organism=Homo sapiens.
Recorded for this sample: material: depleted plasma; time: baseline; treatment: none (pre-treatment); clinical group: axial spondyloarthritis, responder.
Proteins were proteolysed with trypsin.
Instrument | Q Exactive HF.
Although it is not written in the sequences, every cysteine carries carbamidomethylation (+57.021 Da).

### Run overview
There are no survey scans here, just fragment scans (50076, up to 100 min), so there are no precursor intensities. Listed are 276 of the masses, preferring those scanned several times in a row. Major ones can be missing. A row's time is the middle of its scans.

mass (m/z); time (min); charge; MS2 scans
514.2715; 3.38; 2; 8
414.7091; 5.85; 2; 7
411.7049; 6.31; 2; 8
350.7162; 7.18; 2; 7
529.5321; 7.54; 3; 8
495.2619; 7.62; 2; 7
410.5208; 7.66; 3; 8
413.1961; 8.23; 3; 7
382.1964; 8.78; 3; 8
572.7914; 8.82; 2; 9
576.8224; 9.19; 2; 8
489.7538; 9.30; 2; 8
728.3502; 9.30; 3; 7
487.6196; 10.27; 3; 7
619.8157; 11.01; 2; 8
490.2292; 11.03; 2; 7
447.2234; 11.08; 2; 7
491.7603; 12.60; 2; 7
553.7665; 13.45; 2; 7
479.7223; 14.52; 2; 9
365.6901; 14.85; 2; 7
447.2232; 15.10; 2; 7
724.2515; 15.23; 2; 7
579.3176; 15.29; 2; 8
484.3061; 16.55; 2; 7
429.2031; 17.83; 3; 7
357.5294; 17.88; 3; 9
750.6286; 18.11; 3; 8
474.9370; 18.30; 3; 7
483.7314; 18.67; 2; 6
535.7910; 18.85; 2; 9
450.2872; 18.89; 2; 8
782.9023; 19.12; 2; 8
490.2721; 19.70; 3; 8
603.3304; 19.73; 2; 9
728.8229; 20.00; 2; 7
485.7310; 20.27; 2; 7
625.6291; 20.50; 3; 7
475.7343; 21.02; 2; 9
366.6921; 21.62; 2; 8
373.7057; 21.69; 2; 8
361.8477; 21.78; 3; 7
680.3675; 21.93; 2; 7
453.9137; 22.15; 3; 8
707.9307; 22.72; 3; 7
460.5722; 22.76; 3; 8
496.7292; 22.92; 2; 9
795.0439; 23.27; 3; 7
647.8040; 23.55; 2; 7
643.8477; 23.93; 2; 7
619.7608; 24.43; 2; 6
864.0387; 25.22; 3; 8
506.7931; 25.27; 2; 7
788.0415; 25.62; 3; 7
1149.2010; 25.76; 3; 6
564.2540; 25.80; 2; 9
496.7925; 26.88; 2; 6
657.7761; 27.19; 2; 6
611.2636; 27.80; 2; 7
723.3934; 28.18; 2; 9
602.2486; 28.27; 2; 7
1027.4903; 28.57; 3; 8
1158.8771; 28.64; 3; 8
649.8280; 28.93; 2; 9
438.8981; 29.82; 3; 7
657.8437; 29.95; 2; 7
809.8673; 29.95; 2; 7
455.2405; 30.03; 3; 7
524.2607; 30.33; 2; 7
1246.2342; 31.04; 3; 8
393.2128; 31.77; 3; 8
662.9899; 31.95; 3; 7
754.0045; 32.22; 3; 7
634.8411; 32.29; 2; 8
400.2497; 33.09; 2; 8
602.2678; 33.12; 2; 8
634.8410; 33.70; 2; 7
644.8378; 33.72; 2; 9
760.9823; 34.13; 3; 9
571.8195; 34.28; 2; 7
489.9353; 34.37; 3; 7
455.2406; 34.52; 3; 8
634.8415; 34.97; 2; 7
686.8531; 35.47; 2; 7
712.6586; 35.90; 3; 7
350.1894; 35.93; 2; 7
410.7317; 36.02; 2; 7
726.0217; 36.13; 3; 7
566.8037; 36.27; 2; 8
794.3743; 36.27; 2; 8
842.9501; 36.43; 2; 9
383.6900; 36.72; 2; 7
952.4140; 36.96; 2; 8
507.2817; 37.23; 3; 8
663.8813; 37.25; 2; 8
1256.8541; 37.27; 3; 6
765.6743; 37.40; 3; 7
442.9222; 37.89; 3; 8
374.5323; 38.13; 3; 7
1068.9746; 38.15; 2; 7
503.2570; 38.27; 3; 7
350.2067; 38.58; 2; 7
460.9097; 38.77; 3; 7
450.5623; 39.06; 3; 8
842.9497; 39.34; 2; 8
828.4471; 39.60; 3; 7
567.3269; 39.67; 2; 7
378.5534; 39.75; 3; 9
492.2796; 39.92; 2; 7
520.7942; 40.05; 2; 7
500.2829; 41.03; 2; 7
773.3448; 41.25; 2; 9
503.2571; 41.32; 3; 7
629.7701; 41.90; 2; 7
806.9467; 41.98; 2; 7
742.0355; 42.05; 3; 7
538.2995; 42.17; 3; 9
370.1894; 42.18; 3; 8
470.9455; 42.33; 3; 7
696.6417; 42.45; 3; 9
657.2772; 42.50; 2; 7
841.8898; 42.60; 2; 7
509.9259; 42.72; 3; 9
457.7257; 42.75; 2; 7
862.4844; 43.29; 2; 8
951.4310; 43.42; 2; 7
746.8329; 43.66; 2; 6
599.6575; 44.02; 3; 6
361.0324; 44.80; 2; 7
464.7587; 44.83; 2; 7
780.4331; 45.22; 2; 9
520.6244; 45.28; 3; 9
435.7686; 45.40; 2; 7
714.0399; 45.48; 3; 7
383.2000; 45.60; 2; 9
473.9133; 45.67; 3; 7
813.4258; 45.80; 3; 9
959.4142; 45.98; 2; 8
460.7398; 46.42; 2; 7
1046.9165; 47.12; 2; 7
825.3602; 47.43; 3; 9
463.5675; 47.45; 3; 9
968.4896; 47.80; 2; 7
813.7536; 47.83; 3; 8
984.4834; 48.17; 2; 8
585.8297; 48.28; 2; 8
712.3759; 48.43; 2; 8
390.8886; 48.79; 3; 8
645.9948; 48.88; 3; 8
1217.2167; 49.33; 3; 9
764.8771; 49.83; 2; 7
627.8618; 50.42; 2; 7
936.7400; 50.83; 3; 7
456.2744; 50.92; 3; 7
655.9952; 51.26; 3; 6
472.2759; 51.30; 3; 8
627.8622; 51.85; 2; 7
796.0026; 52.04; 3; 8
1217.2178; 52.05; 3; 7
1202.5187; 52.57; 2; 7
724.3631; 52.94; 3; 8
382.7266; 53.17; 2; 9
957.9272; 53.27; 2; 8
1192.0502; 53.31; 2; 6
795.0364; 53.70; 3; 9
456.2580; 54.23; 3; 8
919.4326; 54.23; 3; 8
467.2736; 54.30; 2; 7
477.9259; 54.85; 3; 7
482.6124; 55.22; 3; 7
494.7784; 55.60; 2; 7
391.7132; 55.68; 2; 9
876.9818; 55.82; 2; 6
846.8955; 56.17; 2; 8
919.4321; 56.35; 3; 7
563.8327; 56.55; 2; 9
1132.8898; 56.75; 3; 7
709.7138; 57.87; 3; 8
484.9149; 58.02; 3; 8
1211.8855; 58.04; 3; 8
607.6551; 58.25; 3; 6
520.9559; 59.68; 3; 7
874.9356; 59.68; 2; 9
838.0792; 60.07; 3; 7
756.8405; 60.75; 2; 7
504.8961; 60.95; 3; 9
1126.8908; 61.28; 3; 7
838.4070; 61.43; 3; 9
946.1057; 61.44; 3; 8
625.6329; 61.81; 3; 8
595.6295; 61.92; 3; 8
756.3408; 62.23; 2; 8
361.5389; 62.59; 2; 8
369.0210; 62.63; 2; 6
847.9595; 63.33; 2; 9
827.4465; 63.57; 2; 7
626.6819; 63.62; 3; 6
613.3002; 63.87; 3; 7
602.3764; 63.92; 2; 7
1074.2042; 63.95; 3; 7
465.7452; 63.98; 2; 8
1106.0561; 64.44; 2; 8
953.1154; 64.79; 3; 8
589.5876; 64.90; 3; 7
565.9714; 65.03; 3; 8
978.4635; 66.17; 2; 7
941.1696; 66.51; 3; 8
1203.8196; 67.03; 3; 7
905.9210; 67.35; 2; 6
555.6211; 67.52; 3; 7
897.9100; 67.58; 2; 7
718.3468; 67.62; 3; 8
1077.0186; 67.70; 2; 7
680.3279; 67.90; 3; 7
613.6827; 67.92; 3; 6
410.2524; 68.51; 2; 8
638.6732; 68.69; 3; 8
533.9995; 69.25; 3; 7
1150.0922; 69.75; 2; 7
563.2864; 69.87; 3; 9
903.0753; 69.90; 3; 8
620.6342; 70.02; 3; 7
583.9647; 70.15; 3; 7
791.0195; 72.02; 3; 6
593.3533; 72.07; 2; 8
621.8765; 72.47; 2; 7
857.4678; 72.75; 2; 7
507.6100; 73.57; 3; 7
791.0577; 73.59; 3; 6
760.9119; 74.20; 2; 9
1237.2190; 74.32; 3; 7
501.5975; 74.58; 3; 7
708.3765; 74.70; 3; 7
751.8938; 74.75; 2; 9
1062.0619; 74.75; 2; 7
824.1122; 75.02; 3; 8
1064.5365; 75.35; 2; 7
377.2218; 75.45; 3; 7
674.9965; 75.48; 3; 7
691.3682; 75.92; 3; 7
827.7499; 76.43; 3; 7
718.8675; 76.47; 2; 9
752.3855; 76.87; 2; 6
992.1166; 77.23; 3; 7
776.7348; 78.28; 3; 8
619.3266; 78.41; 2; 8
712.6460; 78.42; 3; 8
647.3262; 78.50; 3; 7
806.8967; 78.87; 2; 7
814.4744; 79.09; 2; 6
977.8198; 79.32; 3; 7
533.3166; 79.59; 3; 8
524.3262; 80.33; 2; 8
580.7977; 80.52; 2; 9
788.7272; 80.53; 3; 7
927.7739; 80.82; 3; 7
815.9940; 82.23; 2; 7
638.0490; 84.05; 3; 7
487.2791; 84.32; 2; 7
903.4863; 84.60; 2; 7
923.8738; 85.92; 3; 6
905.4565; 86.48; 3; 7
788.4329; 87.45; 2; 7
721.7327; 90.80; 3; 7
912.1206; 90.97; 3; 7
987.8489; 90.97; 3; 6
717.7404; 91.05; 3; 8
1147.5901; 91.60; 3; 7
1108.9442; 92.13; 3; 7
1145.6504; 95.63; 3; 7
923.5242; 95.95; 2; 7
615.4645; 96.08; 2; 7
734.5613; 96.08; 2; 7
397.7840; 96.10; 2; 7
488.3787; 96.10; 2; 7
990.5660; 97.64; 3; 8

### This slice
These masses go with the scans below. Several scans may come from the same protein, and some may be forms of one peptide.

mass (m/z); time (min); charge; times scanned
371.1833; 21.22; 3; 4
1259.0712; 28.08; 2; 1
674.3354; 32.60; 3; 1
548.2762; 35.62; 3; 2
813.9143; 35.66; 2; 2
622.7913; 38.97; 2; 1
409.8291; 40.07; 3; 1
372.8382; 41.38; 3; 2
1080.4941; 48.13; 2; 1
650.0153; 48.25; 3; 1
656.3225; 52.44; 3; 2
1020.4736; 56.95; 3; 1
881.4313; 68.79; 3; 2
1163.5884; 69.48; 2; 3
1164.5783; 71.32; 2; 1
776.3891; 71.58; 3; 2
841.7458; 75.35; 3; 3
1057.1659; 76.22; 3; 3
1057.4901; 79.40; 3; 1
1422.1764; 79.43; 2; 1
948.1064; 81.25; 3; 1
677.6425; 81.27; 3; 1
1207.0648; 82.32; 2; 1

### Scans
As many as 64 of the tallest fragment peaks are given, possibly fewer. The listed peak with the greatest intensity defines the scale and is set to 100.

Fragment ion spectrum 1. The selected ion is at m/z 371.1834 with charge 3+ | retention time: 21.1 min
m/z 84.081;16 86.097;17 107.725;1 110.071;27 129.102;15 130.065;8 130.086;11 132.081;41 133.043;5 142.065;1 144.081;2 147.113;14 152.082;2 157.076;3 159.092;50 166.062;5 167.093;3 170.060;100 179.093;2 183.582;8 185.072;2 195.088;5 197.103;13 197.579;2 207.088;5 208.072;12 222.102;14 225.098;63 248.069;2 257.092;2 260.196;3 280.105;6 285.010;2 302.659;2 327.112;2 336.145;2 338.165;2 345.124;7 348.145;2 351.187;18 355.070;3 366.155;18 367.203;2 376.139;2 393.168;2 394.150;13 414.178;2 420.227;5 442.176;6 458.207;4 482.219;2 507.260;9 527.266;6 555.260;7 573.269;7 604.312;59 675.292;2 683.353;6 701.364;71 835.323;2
Fragment annotation: 701.364 y6, 225.098 int(SH), 604.312 y5, 159.092 imm. W, 110.071 imm. H, 351.187 y6^2, 86.097 imm. L/I, 84.081 imm. K-NH3, 129.102 y1-H2O, 147.113 y1, 197.103 int(SH-CO), 130.086 y1-NH3, 507.260 y4, 555.260 int(PPSCI), 345.124 int(PSC), 683.353 y6-H2O, 442.176 int(PPSC), 133.043 imm. C(cam), 207.088 int(SH-H2O), 420.227 y3, 458.207 int(PSCI), 260.196 y2, 393.168 b3-H2O, 327.112 int(PSC-H2O), 248.069 int(SC), 302.659 y5^2
Candidate: WSHPPSCIK
P(correct): 0.99
Competing matches: none in contention

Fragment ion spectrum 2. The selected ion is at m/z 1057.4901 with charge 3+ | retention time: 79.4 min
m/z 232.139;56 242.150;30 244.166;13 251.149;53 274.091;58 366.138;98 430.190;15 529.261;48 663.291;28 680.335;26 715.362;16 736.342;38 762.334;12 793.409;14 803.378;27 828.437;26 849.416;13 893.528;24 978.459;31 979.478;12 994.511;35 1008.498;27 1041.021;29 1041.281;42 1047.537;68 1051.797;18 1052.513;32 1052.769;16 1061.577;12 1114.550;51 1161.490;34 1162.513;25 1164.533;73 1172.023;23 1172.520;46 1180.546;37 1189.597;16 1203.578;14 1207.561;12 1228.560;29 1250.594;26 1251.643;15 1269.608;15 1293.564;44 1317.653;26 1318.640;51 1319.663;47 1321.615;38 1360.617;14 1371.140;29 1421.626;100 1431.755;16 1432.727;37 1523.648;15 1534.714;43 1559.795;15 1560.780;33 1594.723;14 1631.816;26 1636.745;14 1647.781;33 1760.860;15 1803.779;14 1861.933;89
Fragment annotation: 1421.626 y12, 1164.533 y10, 232.139 y2, 529.261 b5, 1172.520 y19^2 13C, 1293.564 y11, 1534.714 y13, 1321.615 y22^2, 736.342 y6, 1647.781 y14, 978.459 y8, 1228.560 y20^2, 1371.140 y23^2, 828.437 b8, 1172.023 y19^2, 1051.797 precursor-NH3^3, 715.362 b7, 1523.648 b13, 430.190 b4, 1636.745 b14, 1360.617 b12, 849.416 y7, 762.334 b13^2
Candidate: DGEKVSVLCQ(deam)ENYLIQEGEEITCKDGR
P(correct): 0.70
Competing matches: DGEKVSVLCQEN(deam)YLIQEGEEITCKDGR, probability 0.25
Too few site-determining ions to place the modification firmly.

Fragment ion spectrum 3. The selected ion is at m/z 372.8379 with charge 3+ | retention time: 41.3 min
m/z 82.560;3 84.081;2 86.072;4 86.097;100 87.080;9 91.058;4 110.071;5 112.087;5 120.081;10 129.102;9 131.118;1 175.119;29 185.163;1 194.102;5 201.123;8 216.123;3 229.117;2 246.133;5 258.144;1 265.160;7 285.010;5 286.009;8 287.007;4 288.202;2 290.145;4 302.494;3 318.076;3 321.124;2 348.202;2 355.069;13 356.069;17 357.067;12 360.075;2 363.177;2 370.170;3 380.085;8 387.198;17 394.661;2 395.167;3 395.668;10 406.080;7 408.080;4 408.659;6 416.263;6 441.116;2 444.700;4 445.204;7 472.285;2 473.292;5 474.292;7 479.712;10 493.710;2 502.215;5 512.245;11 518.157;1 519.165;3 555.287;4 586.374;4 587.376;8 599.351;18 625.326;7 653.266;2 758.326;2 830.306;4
Fragment annotation: -
Candidate: none found

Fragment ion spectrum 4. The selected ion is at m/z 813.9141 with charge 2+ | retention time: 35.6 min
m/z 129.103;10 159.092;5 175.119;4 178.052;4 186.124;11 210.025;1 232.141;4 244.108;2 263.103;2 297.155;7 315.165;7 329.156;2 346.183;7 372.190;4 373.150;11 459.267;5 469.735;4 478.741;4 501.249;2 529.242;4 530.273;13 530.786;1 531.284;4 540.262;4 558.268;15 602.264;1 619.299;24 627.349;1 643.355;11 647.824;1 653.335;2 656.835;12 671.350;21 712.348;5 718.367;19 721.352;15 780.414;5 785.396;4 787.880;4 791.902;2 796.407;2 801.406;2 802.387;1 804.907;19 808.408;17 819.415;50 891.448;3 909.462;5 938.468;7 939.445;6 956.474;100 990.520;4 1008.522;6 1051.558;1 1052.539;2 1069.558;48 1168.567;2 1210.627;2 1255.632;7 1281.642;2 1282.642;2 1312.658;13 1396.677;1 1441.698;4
Fragment annotation: 956.474 y8, 819.415 y7, 1069.558 y9, 619.299 y5, 671.350 b6, 718.367 y6, 804.907 precursor-H2O^2, 808.408 b7, 721.352 y12^2, 558.268 b5, 530.273 a5, 1312.658 y11, 656.835 y11^2, 186.124 b2, 373.150 int(EGW), 643.355 a6, 1255.632 y10, 346.183 y3, 938.468 y8-H2O, 297.155 b3-H2O, 315.165 b3, 1008.522 b9, 939.445 y8-NH3, 459.267 y4, 780.414 a7, 712.348 y12-H2O^2, 159.092 imm. W, 909.462 b8, 1441.698 y12, 478.741 y8^2, 175.119 y1, 469.735 y8-H2O^2, 372.190 b4, 232.141 y2, 990.520 b9-H2O, 540.262 b5-H2O, 785.396 y13^2, 891.448 b8-H2O, 244.108 int(GW), 1282.642 b11 13C, 653.335 b6-H2O, 329.156 y3-NH3, 1168.567 b10, 801.406 y7-H2O, 501.249 int(KEGW), 1281.642 b11, 1052.539 y9-NH3, 647.824 y11-H2O^2, 802.387 y7-NH3
Candidate: GKEGWIHTVCINGR
P(correct): 0.99
Competing matches: none in contention

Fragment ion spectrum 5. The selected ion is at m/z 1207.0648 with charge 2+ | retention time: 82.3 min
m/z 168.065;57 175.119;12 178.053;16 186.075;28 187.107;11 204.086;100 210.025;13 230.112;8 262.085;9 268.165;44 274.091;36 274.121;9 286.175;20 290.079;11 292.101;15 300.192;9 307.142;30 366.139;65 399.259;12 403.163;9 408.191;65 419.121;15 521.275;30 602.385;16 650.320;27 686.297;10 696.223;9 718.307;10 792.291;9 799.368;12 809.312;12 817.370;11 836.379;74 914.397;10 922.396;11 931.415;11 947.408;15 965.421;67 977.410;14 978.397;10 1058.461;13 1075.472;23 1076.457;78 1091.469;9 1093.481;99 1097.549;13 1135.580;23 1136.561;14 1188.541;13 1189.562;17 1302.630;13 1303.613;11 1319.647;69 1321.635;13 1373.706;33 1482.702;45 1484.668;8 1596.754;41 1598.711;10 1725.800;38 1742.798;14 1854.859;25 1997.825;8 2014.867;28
Fragment annotation: 1093.481 y9, 836.379 y7, 1319.647 y11, 965.421 y8, 408.191 y3, 1482.702 y12, 268.165 b3-H2O, 1596.754 y13, 1725.800 y14, 521.275 y4, 307.142 y2, 2014.867 y16, 650.320 y5, 1075.472 y9-H2O, 286.175 b3, 1189.562 b10-H2O, 947.408 y8-H2O, 419.121 int(CQ(deam)E), 1302.630 b11-H2O, 799.368 b7-H2O, 399.259 b4, 931.415 b8, 187.107 b2, 817.370 b7, 290.079 int(CQ(deam)), 1303.613 b11-NH3, 914.397 b8-NH3, 300.192 int(SVL), 403.163 int(LCQ(deam)), 274.121 int(LC), 262.085 int(TC), 1997.825 y16-NH3
Candidate: VSVLCQ(deam)ENYLIQEGEEITCK
P(correct): 0.99
Competing matches: none in contention

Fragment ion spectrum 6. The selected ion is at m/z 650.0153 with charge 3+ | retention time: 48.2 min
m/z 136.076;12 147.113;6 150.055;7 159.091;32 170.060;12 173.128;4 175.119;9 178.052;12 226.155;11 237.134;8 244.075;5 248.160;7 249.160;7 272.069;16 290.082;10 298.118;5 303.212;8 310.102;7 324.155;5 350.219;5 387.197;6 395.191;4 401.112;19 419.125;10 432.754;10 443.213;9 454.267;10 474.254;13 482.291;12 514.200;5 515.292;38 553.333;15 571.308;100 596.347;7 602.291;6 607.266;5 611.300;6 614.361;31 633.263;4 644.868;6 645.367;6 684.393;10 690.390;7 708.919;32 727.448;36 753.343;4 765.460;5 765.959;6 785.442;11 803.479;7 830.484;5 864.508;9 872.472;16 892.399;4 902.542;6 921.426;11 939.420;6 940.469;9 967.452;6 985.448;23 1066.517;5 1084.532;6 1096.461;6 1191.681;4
Fragment annotation: 515.292 y4, 727.448 y6, 708.919 y12^2, 614.361 y5, 985.448 b8, 401.112 b3-H2O, 272.069 b2-H2O, 553.333 int(PKIDV), 482.291 y8^2, 226.155 int(PK), 290.082 b2, 454.267 int(PKID), 432.754 y7^2, 419.125 b3, 864.508 y7, 237.134 int(VH), 303.212 y2, 690.390 int(PKIDVH), 596.347 y10^2, 611.300 b10^2, 1084.532 b9, 765.959 y13^2 13C, 147.113 y1, 967.452 b8-H2O, 602.291 b10-H2O^2, 350.219 int(VHL), 514.200 b4-H2O, 1066.517 b9-H2O, 765.460 y13^2, 1191.681 y10
Candidate: ECELPKIDVHLVPDRK
P(correct): 0.99
Competing matches: none in contention

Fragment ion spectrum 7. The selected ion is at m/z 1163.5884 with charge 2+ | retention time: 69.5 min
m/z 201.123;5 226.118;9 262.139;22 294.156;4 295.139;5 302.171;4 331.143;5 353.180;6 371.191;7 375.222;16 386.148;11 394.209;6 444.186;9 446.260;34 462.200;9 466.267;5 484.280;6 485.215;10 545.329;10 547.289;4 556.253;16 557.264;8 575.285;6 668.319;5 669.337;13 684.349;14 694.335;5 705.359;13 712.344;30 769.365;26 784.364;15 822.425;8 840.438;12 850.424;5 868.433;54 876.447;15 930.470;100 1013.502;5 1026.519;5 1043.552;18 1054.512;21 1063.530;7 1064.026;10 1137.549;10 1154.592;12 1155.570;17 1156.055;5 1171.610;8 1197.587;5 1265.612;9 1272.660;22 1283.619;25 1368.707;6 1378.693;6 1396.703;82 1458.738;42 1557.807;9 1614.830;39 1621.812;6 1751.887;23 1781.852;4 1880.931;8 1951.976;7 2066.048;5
Fragment annotation: 930.470 y8, 1396.703 b12, 868.433 b8, 1458.738 y12, 1614.830 y14, 446.260 y4, 712.344 b6, 769.365 b7, 1283.619 b11, 1751.887 y15, 262.139 y2, 1272.660 y11, 1054.512 b9, 1043.552 y9, 1155.570 b10, 375.222 y3, 556.253 int(PQCVA), 876.447 y15^2, 684.349 a6, 669.337 int(PQCVAI), 705.359 y6, 840.438 a8, 386.148 int(PQC), 545.329 y5, 1064.026 y18^2 13C, 485.215 int(PQCV), 1137.549 b10-H2O, 1265.612 b11-H2O, 226.118 int(PQ), 444.186 b4-H2O, 462.200 b4, 1557.807 y13, 1171.610 y10, 1063.530 y18^2, 1621.812 b14, 1378.693 b12-H2O, 1368.707 a12, 575.285 b5, 331.143 int(CVA), 694.335 b6-H2O, 1026.519 y9-NH3, 850.424 b8-H2O, 201.123 b2, 302.171 b3, 294.156 int(HGV), 547.289 a5, 1781.852 b15
Candidate: SITCIHGVWTQLPQCVAIDK
P(correct): 0.99
Competing matches: none in contention

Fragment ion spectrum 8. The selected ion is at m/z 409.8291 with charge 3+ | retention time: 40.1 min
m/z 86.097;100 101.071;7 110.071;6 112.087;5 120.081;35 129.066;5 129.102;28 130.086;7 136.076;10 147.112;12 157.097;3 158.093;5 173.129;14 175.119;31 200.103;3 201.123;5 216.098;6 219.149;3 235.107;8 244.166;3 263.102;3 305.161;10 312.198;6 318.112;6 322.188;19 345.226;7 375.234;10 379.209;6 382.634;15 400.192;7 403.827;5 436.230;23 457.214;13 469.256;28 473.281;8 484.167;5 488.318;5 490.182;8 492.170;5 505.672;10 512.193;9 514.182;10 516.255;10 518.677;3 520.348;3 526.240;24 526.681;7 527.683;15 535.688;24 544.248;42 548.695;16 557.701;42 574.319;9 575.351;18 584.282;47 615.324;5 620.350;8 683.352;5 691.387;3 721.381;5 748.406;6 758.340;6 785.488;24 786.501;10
Fragment annotation: 86.097 imm. L/I, 557.701 y9^2, 120.081 imm. F, 175.119 y1, 436.230 y4, 322.188 y2, 548.695 y9-H2O^2, 173.129 a2, 514.182 y8^2, 305.161 y2-NH3, 505.672 y8-NH3^2, 136.076 imm. Y, 379.209 y3, 158.093 y1-NH3, 403.827 precursor-H2O^3, 201.123 b2, 112.087 imm. R-NH3
Candidate: LSYTCEGGFR, carrying a calcium ion in place of two protons (+37.947 Da) at an undetermined site
P(correct): 0.90
Competing matches: none in contention

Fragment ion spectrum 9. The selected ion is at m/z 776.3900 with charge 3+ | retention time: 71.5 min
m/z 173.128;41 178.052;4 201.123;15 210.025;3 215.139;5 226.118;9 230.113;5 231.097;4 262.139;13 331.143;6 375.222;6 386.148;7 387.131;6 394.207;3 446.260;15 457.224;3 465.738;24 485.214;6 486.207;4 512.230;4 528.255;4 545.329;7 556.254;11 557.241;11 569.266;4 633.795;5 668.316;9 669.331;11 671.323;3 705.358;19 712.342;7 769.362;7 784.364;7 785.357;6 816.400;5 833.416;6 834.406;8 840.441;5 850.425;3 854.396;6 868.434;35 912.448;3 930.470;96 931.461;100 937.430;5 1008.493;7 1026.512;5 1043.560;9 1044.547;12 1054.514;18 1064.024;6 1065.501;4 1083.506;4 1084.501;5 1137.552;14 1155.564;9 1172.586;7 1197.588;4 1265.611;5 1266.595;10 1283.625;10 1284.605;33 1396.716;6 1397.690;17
Against scan 7, the neutral mass is about 0.99 Da heavier. The peaks in common include scan 7's b10, y2, y3, y4, y5, y6, y8 and y9. Moved by the same mass, divided by the ion's charge: that scan's b11 to 1284.605, b12 to 1397.690, y10 to 1172.586, y18^2 to 1064.024.
Fragment annotation: 930.470 y8, 173.128 a2, 868.434 b8, 1284.605 b11, 465.738 y8^2, 705.358 y6, 1054.514 b9, 1397.690 b12, 446.260 y4, 201.123 b2, 1137.552 b10-H2O, 262.139 y2, 556.254 int(PQCVA), 1266.595 b11-H2O, 226.118 int(PQ), 1155.564 b10, 1043.560 y9, 712.342 b6, 545.329 y5, 386.148 int(PQC), 1172.586 y10, 769.362 b7, 833.416 y7, 375.222 y3, 1064.024 y18^2, 485.214 int(PQCV), 331.143 int(CVA), 816.400 y7-NH3, 840.441 a8, 215.139 int(IT), 633.795 b11-H2O^2, 1026.512 a9, 512.230 int(TCIH), 231.097 int(TQ(deam)), 850.425 b8-H2O, 912.448 y8-H2O, 457.224 y8-NH3^2
Candidate: SITCIHGVWTQ(deam)LPQCVAIDK
P(correct): 0.95
Competing matches: none in contention

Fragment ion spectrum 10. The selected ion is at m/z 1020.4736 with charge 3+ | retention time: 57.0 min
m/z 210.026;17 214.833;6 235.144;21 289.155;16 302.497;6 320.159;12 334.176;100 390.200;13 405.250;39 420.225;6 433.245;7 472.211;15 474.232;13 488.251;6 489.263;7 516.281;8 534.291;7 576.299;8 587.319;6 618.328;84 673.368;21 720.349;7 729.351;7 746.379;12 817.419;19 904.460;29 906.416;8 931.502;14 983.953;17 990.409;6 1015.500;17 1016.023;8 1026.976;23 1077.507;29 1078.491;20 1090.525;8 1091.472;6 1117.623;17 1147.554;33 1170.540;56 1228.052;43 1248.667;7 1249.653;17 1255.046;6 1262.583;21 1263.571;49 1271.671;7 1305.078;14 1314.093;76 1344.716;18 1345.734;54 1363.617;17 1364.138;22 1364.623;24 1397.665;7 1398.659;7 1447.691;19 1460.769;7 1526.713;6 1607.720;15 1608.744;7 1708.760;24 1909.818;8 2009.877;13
Fragment annotation: 334.176 b3, 618.328 y5, 1314.093 y25^2, 1170.540 y22^2, 1263.571 y24^2, 1228.052 y23^2, 405.250 a4, 1147.554 y10, 1077.507 y20^2, 904.460 y8, 1708.760 y15, 1026.976 y19^2, 1262.583 y11, 1078.491 b21^2, 1447.691 y13, 817.419 y7, 1363.617 y26^2, 1607.720 y14, 1305.078 y25-H2O^2, 746.379 y6, 320.159 int(GYV), 516.281 b5-H2O, 1090.525 y9, 906.416 b9, 720.349 b7, 433.245 b4, 534.291 b5, 729.351 y6-NH3, 420.225 y3, 587.319 b6-H2O, 1255.046 y24-NH3^2
Candidate: LGYVTADGETSGSITCGKDGWSAQPTCIK
P(correct): 0.99
Competing matches: none in contention

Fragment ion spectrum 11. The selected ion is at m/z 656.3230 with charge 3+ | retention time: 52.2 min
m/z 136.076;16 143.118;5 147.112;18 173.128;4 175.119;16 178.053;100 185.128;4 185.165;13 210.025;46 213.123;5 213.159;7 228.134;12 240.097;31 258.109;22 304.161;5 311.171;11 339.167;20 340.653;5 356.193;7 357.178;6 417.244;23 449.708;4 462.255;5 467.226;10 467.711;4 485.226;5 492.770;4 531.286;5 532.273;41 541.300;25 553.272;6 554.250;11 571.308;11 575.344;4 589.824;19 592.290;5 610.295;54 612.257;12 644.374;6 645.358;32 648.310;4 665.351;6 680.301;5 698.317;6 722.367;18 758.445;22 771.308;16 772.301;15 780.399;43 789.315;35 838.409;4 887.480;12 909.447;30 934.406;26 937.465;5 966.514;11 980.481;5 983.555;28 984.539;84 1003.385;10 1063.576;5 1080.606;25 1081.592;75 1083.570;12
Fragment annotation: 984.539 y9, 1081.592 y10, 532.273 y5, 789.315 b7, 645.358 y6, 240.097 b2-H2O, 541.300 y10^2, 417.244 y4, 258.109 b2, 758.445 y7, 339.167 b3-H2O, 589.824 y11^2, 147.112 y1, 771.308 b7-H2O, 772.301 b7-NH3, 228.134 int(QV), 887.480 y8, 966.514 y9-H2O, 554.250 b5-H2O, 467.226 b4-H2O, 356.193 int(QVQ), 357.178 b3, 665.351 int(PPELLN(deam)), 1063.576 y10-H2O, 492.770 y9^2
Candidate: EQVQSCGPPPELLN(deam)GNVK
P(correct): 0.99
Competing matches: none in contention

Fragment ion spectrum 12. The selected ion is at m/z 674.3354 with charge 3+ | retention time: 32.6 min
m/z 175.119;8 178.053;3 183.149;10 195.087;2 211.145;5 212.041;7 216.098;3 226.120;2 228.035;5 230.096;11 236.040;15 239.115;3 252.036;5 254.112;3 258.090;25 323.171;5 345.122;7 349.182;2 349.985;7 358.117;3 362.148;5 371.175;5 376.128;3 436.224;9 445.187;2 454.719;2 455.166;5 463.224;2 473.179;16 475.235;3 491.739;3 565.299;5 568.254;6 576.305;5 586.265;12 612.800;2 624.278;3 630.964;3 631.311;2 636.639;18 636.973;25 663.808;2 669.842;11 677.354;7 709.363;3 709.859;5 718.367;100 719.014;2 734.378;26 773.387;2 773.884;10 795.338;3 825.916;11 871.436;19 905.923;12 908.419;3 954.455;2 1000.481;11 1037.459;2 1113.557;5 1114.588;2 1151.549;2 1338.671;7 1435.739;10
Fragment annotation: 718.367 y13^2, 734.378 y7, 636.973 y17^3 13C, 258.090 int(PC), 871.436 y8, 636.639 y17^3, 473.179 int(PCSQ), 905.923 y16^2, 586.265 b5, 669.842 y12^2, 1000.481 y9, 230.096 int(PC-CO), 825.916 y15^2, 183.149 a2, 773.884 y14-NH3^2, 1435.739 y13, 436.224 y8^2, 175.119 y1, 1338.671 y12, 677.354 y6, 345.122 int(PCS), 568.254 b5-H2O, 211.145 b2, 323.171 int(QPP), 565.299 int(PPQIE), 576.305 y5, 371.175 b3, 709.859 y13-NH3^2, 1113.557 y10, 709.363 y13-H2O^2, 908.419 b8, 216.098 int(SQ), 376.128 int(CSQ), 358.117 int(CSQ-H2O), 491.739 y9-H2O^2, 226.120 int(QP), 954.455 y17^2, 773.387 y14-H2O^2, 463.224 y4, 195.087 int(HG), 349.182 y3, 612.800 y11-NH3^2, 663.808 b12-H2O^2
Candidate: IPCSQPPQIEHGTINSSR
P(correct): 0.99
Competing matches: none in contention

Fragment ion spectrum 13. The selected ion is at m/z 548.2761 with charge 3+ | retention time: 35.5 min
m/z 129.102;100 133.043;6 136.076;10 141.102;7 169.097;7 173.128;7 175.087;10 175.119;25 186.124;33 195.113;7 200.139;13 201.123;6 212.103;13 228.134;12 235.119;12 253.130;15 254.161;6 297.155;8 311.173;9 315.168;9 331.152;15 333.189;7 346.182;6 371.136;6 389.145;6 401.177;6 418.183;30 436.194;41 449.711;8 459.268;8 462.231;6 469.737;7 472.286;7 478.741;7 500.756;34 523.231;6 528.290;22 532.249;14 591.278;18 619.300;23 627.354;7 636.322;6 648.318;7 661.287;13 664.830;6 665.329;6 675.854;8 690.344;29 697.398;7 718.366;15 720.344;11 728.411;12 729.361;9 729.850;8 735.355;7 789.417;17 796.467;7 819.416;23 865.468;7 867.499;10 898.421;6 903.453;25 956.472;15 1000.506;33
Relative to scan 4, the neutral mass is about 15.99 Da heavier. The peaks in common include scan 4's y1, y3, y4, y5, y6, y7, y8 and y8^2. Shifted by that mass, divided by the ion's charge: that scan's y11^2 to 664.830, y12^2 to 729.361.
Fragment annotation: 186.124 b2, 175.119 y1, 819.416 y7, 619.300 y5, 956.472 y8, 718.366 y6, 720.344 y12-H2O^2, 315.168 b3, 729.361 y12^2, 459.268 y4, 297.155 b3-H2O, 469.737 y8-H2O^2, 478.741 y8^2, 169.097 b2-NH3, 665.329 y11^2 13C, 371.136 int(EGW(ox)-H2O), 133.043 imm. C(cam), 346.182 y3, 636.322 y10^2, 389.145 int(EGW(ox)), 664.830 y11^2
Candidate: GKEGW(ox)IHTVCINGR
P(correct): 0.75
Competing matches: none in contention

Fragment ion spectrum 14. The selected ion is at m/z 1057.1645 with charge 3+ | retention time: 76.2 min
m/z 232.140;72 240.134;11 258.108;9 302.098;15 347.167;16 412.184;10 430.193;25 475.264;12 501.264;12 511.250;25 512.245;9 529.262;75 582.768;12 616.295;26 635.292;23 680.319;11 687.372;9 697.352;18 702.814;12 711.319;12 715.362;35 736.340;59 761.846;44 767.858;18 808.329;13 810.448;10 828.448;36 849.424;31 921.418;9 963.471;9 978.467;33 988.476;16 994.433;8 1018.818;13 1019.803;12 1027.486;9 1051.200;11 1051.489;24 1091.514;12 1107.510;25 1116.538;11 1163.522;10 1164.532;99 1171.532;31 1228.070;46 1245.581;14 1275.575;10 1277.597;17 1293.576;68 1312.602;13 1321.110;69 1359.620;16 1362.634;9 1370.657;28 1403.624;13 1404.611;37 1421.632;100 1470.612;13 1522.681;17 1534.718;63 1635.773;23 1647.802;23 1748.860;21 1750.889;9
Fragment annotation: 1421.632 y12, 1164.532 y10, 529.262 b5, 232.140 y2, 1321.110 y22^2, 1293.576 y11, 1534.718 y13, 736.340 y6, 1228.070 y20^2, 761.846 b13^2, 1404.611 y12-NH3, 828.448 b8, 715.362 b7, 978.467 y8, 849.424 y7, 1171.532 y19^2, 1370.657 y23^2, 616.295 b6, 1107.510 y9, 511.250 b5-H2O, 430.193 b4, 1051.489 precursor-NH3^3, 1647.802 y14, 635.292 y5, 1635.773 b14, 1748.860 b15, 767.858 y13^2, 697.352 b7-H2O, 1522.681 b13, 1277.597 y21^2, 347.167 y3, 988.476 b9, 1359.620 b12, 302.098 b3, 1245.581 b11, 1312.602 y22-NH3^2, 1403.624 y12-H2O, 1018.818 y26^3, 1091.514 y18^2, 711.319 y12^2, 501.264 a5, 582.768 y10^2, 702.814 y12-NH3^2, 475.264 y4, 1116.538 b10, 680.319 b12^2, 412.184 b4-H2O, 1275.575 y11-H2O, 1027.486 y17^2, 258.108 int(QE), 687.372 a7
Candidate: DGEKVSVLCQENYLIQEGEEITCKDGR
P(correct): 0.99
Competing matches: none in contention

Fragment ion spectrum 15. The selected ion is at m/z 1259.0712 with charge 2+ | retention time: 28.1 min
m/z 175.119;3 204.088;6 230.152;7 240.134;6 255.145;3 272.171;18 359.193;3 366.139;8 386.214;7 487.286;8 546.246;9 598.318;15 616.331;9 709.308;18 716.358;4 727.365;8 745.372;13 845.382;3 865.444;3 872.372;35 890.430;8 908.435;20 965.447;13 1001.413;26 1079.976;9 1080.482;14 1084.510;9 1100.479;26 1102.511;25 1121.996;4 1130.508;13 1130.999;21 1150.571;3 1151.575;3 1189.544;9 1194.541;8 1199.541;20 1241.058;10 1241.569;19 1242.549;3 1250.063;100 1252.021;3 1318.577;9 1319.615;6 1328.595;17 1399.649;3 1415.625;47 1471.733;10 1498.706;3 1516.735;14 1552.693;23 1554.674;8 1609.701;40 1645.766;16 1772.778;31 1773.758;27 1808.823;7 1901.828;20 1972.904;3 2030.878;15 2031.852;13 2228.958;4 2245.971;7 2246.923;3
Fragment annotation: 1250.063 precursor-H2O^2, 1415.625 y11, 1609.701 y13, 872.372 y6, 1772.778 y14, 1100.479 y8, 1001.413 y7, 1102.511 b9, 1552.693 y12, 908.435 b7, 1901.828 y15, 1199.541 y9, 709.308 y5, 272.171 y2, 1328.595 y10, 1645.766 b14, 598.318 b5-H2O, 2030.878 y16, 1516.735 b13, 1080.482 y17^2 13C, 745.372 b6, 965.447 b8, 1130.508 y18^2, 1189.544 b10, 546.246 y4, 1084.510 b9-H2O, 1318.577 b11, 1079.976 y17^2, 616.331 b5, 727.365 b6-H2O, 890.430 b7-H2O, 487.286 b4, 1194.541 y19^2, 2245.971 b18, 230.152 a2, 1808.823 b15, 386.214 y3, 240.134 b2-H2O, 2228.958 b18-NH3, 1121.996 y18-NH3^2, 1498.706 b13-H2O, 255.145 y2-NH3, 1399.649 b12-H2O, 359.193 b3, 175.119 y1
Candidate: EKTKEEYGHSEVVEYYCNPR
P(correct): 0.99
Competing matches: none in contention

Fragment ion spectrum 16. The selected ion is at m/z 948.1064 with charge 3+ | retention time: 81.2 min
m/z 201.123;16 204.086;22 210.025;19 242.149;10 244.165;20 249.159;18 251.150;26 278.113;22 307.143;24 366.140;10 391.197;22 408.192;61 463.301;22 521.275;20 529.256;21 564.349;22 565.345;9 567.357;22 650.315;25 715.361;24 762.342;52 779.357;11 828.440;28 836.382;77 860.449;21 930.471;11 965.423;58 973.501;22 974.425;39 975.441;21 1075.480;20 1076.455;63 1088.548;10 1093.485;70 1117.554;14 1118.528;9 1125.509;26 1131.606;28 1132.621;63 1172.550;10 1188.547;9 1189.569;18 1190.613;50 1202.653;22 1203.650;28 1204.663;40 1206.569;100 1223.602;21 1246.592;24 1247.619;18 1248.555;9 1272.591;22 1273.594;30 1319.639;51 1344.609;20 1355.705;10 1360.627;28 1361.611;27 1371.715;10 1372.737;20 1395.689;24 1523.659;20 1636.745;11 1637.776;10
Relative to scan 5, the neutral mass is about 429.18 Da heavier. Recurring here: scan 5's y2, y3, y4, y5, y7, y8, y9 and y11. Shifted by that mass: scan 5's b3 to 715.361 (b7 here), b4 to 828.440 (b8 here), b8 to 1360.627 (b12 here).
Fragment annotation: 1206.569 y10, 836.382 y7, 1093.485 y9, 1076.455 y9-NH3, 408.192 y3, 965.423 y8, 762.342 b13^2, 1319.639 y11, 828.440 b8, 1360.627 b12, 650.315 y5, 307.143 y2, 715.361 b7, 278.113 int(NY), 391.197 int(NYL), 529.256 b5, 1075.480 y9-H2O, 1523.659 b13, 521.275 y4, 779.357 y6, 1636.745 b14, 242.149 int(IQ), 1188.547 y10-H2O
Candidate: DGEKVSVLCQ(deam)ENYLIQEGEEITCK
P(correct): 0.70
Competing matches: DGEKVSVLCQEN(deam)YLIQEGEEITCK, probability 0.25
Too few site-determining ions to place the modification firmly.

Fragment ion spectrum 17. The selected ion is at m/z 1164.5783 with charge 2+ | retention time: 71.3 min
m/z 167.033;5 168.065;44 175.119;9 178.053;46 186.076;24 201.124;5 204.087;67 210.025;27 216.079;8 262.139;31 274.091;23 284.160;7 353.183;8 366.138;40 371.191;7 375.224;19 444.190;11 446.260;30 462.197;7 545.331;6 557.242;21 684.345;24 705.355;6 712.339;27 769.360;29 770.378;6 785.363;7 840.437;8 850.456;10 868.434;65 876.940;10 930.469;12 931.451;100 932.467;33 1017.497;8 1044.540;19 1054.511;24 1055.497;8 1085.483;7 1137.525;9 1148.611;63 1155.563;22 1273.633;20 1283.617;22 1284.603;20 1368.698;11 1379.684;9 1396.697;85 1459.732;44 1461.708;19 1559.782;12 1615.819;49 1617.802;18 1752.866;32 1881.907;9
Fragment annotation: 931.451 y8, 1396.697 b12, 868.434 b8, 1615.819 y14, 1459.732 y12, 1752.866 y15, 262.139 y2, 446.260 y4, 769.360 b7, 712.339 b6, 1054.511 b9, 684.345 a6, 1283.617 b11, 1155.563 b10, 1273.633 y11, 375.224 y3, 1044.540 y9, 444.190 b4-H2O, 1368.698 a12, 876.940 y15^2, 1379.684 b12-NH3, 1881.907 b16, 840.437 a8, 1055.497 y18-NH3^2, 462.197 b4, 284.160 b3-H2O, 705.355 y6, 545.331 y5, 201.124 b2
Candidate: SITCIHGVWTQLPQ(deam)CVAIDK picked at isotope +1
P(correct): 0.90
Competing matches: none in contention

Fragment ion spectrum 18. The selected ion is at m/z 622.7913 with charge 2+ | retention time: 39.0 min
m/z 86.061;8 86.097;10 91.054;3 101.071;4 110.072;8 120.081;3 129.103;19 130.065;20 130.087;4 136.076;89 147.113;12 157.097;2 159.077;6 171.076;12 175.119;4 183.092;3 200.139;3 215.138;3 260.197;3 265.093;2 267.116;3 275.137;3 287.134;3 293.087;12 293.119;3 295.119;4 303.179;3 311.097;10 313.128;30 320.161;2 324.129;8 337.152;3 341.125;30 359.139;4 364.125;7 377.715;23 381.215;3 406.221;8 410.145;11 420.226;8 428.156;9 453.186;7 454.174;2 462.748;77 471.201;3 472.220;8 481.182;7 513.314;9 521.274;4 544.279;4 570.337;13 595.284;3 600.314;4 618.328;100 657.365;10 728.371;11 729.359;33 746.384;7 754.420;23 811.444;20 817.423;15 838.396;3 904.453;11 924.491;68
Against scan 10, this peptide measures about 1814.83 Da lighter. The peaks in common include scan 10's y3, y5, y6, y7 and y8.
Fragment annotation: 618.328 y5, 729.359 y6-NH3, 341.125 b3, 313.128 a3, 129.103 y1-H2O, 817.423 y7, 147.113 y1, 904.453 y8, 410.145 b4-H2O, 728.371 y6-H2O, 86.097 imm. L/I, 428.156 b4, 420.226 y3, 472.220 int(PTCI), 746.384 y6, 481.182 b5-H2O, 101.071 imm. Q, 359.139 int(PTC), 600.314 y5-H2O, 130.087 y1-NH3, 521.274 y4, 260.197 y2, 287.134 int(SAQ)
Candidate: D(-h2o)GWSAQPTCIK
P(correct): 0.85
Competing matches: none in contention

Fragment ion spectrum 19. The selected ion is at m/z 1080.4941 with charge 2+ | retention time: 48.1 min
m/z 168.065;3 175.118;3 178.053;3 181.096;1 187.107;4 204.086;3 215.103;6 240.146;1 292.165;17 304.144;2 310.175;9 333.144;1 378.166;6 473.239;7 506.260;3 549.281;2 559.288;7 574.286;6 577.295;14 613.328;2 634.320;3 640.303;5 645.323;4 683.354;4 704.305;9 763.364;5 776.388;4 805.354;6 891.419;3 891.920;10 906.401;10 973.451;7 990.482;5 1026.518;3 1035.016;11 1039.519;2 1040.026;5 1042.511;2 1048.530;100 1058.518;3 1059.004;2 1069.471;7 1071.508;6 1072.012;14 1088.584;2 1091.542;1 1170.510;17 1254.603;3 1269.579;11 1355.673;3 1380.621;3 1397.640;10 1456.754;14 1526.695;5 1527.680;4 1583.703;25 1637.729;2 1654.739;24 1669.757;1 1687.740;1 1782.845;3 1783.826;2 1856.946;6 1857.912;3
Fragment annotation: 1583.703 y13, 1654.739 y14, 1170.510 y9, 292.165 y2-H2O, 577.295 b5, 1269.579 y10, 906.401 y7, 891.920 y15^2, 1397.640 y11, 310.175 y2, 473.239 y3, 973.451 y16^2, 559.288 b5-H2O, 1069.471 y8, 805.354 y6, 574.286 y4, 215.103 b2, 378.166 b3, 990.482 b9, 1526.695 y12, 763.364 b7, 187.107 a2, 645.323 y5, 1782.845 y15, 634.320 b6, 506.260 b4, 1254.603 b11, 891.419 b8, 1380.621 y11-NH3, 1637.729 y14-NH3, 1091.542 b10, 1669.757 b15-H2O
Candidate: DVYKAGEQVTYTCATYYK
P(correct): 0.90
Competing matches: none in contention

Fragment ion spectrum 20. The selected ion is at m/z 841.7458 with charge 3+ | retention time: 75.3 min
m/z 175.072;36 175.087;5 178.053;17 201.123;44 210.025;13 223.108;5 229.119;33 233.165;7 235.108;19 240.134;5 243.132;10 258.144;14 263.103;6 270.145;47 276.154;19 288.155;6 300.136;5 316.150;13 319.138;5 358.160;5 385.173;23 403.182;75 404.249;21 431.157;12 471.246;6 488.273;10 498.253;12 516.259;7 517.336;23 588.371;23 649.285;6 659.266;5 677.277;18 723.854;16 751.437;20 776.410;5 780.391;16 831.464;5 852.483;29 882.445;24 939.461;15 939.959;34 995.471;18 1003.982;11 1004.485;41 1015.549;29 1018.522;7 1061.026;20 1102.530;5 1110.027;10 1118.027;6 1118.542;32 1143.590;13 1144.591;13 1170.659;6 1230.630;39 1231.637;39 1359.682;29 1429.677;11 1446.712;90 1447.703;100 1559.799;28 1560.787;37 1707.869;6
Fragment annotation: 1446.712 y12, 403.182 b4, 270.145 b3-H2O, 201.123 int(SI), 1004.485 y17^2, 1231.637 y10 13C, 1230.630 y10, 175.072 b2, 939.959 y16^2, 229.119 int(ID), 1118.542 y19^2, 852.483 y7, 1359.682 y11, 1015.549 y8, 1559.799 y13, 882.445 y15^2, 517.336 y4, 588.371 y5, 385.173 b4-H2O, 404.249 y3, 751.437 y6, 1061.026 y18^2, 276.154 y2, 235.108 int(YA), 995.471 y17-H2O^2, 780.391 y13^2, 723.854 y12^2, 258.144 y2-H2O, 316.150 int(SID), 1144.591 y9 13C, 1143.590 y9, 498.253 b5-H2O, 1429.677 y12-NH3, 1110.027 y19-NH3^2, 488.273 a5, 243.132 int(IE), 516.259 b5, 471.246 int(IDIE), 288.155 b3, 358.160 int(DIE)
Candidate: SSIDIEN(deam)GFISESQYTYALKEK
P(correct): 0.98
Competing matches: none in contention

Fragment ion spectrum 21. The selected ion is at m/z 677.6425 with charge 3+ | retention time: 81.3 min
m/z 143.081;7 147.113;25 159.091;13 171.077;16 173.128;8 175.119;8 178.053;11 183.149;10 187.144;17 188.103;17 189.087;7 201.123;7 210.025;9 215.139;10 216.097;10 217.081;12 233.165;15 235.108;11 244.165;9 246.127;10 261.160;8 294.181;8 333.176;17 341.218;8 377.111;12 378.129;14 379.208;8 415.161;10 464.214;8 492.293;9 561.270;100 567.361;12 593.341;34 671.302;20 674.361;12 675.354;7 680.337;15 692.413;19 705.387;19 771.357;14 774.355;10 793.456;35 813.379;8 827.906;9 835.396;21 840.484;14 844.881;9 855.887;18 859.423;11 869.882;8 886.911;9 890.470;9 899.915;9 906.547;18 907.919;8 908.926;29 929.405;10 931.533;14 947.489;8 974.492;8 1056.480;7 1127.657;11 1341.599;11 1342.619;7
Fragment annotation: 561.270 y5, 147.113 y1, 671.302 y12^2, 333.176 y3, 771.357 y14^2, 217.081 b2, 377.111 b3, 674.361 y6, 1341.599 y12, 859.423 y8, 415.161 int(PMGE), 827.906 y15^2, 907.919 y16^2, 464.214 y4, 189.087 a2
Candidate: TDCLSLPSFENAIPMGEK plus a sodium ion in place of a proton (+21.982 Da), site not determined
P(correct): 0.90
Competing matches: none in contention

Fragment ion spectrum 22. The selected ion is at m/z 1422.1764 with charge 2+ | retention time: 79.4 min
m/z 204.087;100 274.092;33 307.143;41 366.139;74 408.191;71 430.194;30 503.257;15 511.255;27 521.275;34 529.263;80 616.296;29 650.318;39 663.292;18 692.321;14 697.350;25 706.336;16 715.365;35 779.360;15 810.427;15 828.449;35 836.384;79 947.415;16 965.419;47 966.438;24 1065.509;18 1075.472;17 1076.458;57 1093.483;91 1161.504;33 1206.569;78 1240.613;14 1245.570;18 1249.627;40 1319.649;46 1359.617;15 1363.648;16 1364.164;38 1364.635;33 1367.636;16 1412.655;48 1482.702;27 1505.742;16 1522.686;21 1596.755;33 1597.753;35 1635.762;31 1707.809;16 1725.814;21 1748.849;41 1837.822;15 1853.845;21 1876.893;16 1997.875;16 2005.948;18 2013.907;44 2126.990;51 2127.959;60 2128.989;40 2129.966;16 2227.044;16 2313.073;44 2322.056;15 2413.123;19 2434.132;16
Fragment annotation: 1093.483 y9, 529.263 b5, 836.384 y7, 1206.569 y10, 408.191 y3, 1076.458 y9-NH3, 2126.990 y17, 1412.655 precursor-NH3^2, 965.419 y8, 1319.649 y11, 2013.907 y16, 2313.073 y19, 1748.849 b15, 307.143 y2, 650.318 y5, 1597.753 y13 13C, 828.449 b8, 715.365 b7, 521.275 y4, 1596.755 y13, 1635.762 b14, 430.194 b4, 616.296 b6, 1482.702 y12, 511.255 b5-H2O, 697.350 b7-H2O, 1522.686 b13, 1725.814 y14, 1853.845 y15, 2005.948 b17, 1245.570 b11, 1075.472 y9-H2O, 1363.648 y23^2, 1876.893 b16, 2434.132 b21, 947.415 y8-H2O, 1707.809 y14-H2O, 503.257 y4-H2O, 779.360 y6, 1359.617 b12, 810.427 b8-H2O
Candidate: DGEKVSVLCQENYLIQEGEEITCK picked at isotope +2
P(correct): 0.99
Competing matches: none in contention

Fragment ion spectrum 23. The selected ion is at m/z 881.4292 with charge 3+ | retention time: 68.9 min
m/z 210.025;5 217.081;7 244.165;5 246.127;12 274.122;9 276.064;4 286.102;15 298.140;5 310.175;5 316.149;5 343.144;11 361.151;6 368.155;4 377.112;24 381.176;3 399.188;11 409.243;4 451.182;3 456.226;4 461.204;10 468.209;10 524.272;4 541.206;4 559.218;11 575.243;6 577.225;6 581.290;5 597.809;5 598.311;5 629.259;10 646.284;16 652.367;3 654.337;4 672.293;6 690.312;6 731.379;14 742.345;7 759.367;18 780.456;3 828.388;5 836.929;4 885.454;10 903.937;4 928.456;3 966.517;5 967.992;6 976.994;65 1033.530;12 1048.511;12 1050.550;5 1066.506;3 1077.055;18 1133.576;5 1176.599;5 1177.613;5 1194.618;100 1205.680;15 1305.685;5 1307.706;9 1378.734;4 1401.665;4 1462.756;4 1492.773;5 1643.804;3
Relative to scan 21, this peptide measures about 611.36 Da heavier. Shared peaks include scan 21's b2 and b3. Moved by the same mass, divided by the ion's charge: scan 21's y12^2 to 976.994 (y17^2 here), y14^2 to 1077.055 (y19^2 here), y15^2 to 1133.576 (y20^2 here).
Fragment annotation: 1194.618 y10, 976.994 y17^2, 377.112 b3, 1077.055 y19^2, 646.284 int(PSFENA), 1033.530 y18^2, 246.127 int(CL-CO), 343.144 int(CLS-H2O), 559.218 b5-H2O, 461.204 int(PSFE), 274.122 int(CL), 1307.706 y11, 217.081 b2, 575.243 int(PSFEN), 672.293 b6-H2O, 690.312 b6, 361.151 int(CLS), 967.992 y17-H2O^2, 577.225 b5, 1133.576 y20^2, 598.311 y10^2 13C, 597.809 y10^2, 310.175 y2, 1177.613 y10-H2O 13C, 1176.599 y10-H2O, 1492.773 y13, 966.517 y8, 1378.734 y12, 524.272 y4, 409.243 y3, 276.064 int(DC), 652.367 y5, 780.456 y6, 928.456 y16^2
Candidate: TDCLSLPSFENAIPMGEKKDVYK
P(correct): 0.99
Competing matches: none in contention

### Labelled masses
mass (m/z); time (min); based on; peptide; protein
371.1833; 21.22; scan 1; WSHPPSCIK; CFH
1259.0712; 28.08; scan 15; EKTKEEYGHSEVVEYYCNPR; CFH
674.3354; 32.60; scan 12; IPCSQPPQIEHGTINSSR; CFH
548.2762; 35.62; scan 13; GKEGW(ox)IHTVCINGR (uncertain); CFH, if the peptide is right
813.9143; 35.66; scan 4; GKEGWIHTVCINGR; CFH
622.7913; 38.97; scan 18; D(-h2o)GWSAQPTCIK; CFH
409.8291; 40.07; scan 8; LSYTCEGGFR and a calcium ion in place of two protons (+37.947 Da), position not fixed by the fragments; CFH
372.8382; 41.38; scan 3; unknown; -
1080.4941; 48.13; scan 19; DVYKAGEQVTYTCATYYK; CFH
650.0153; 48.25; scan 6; ECELPKIDVHLVPDRK; CFH
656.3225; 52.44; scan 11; EQVQSCGPPPELLN(deam)GNVK; CFH
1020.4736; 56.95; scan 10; LGYVTADGETSGSITCGKDGWSAQPTCIK; CFH
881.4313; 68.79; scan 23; TDCLSLPSFENAIPMGEKKDVYK; CFH
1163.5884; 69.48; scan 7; SITCIHGVWTQLPQCVAIDK; CFH
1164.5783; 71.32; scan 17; SITCIHGVWTQLPQ(deam)CVAIDK picked at isotope +1; CFH
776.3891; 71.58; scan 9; SITCIHGVWTQ(deam)LPQCVAIDK; CFH
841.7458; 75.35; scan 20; SSIDIEN(deam)GFISESQYTYALKEK; CFH
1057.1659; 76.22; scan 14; DGEKVSVLCQENYLIQEGEEITCKDGR; CFH
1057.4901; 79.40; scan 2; DGEKVSVLCQ(deam)ENYLIQEGEEITCKDGR (site uncertain); CFH
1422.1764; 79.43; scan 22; DGEKVSVLCQENYLIQEGEEITCK picked at isotope +2; CFH
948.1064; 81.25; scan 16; DGEKVSVLCQ(deam)ENYLIQEGEEITCK (site uncertain); CFH
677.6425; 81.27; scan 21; TDCLSLPSFENAIPMGEK, carrying a sodium ion in place of a proton (+21.982 Da) at an undetermined site; CFH
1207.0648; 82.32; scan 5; VSVLCQ(deam)ENYLIQEGEEITCK; CFH

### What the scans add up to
- Scans 1, 2, 4, 5, 6, 7, 8, 9, 10, 11, 12, 14, 15, 16, 17, 18, 19, 20, 21, 22 and 23: 17 peptides of Complement factor H (CFH, P08603). These scans cover residues 451-472, 479-507, 568-583, 625-662, 730-749, 783-796, 831-857, 868-885, 897-906 and 978-1023 of its 1231 residues. Scan 13 may belong here too.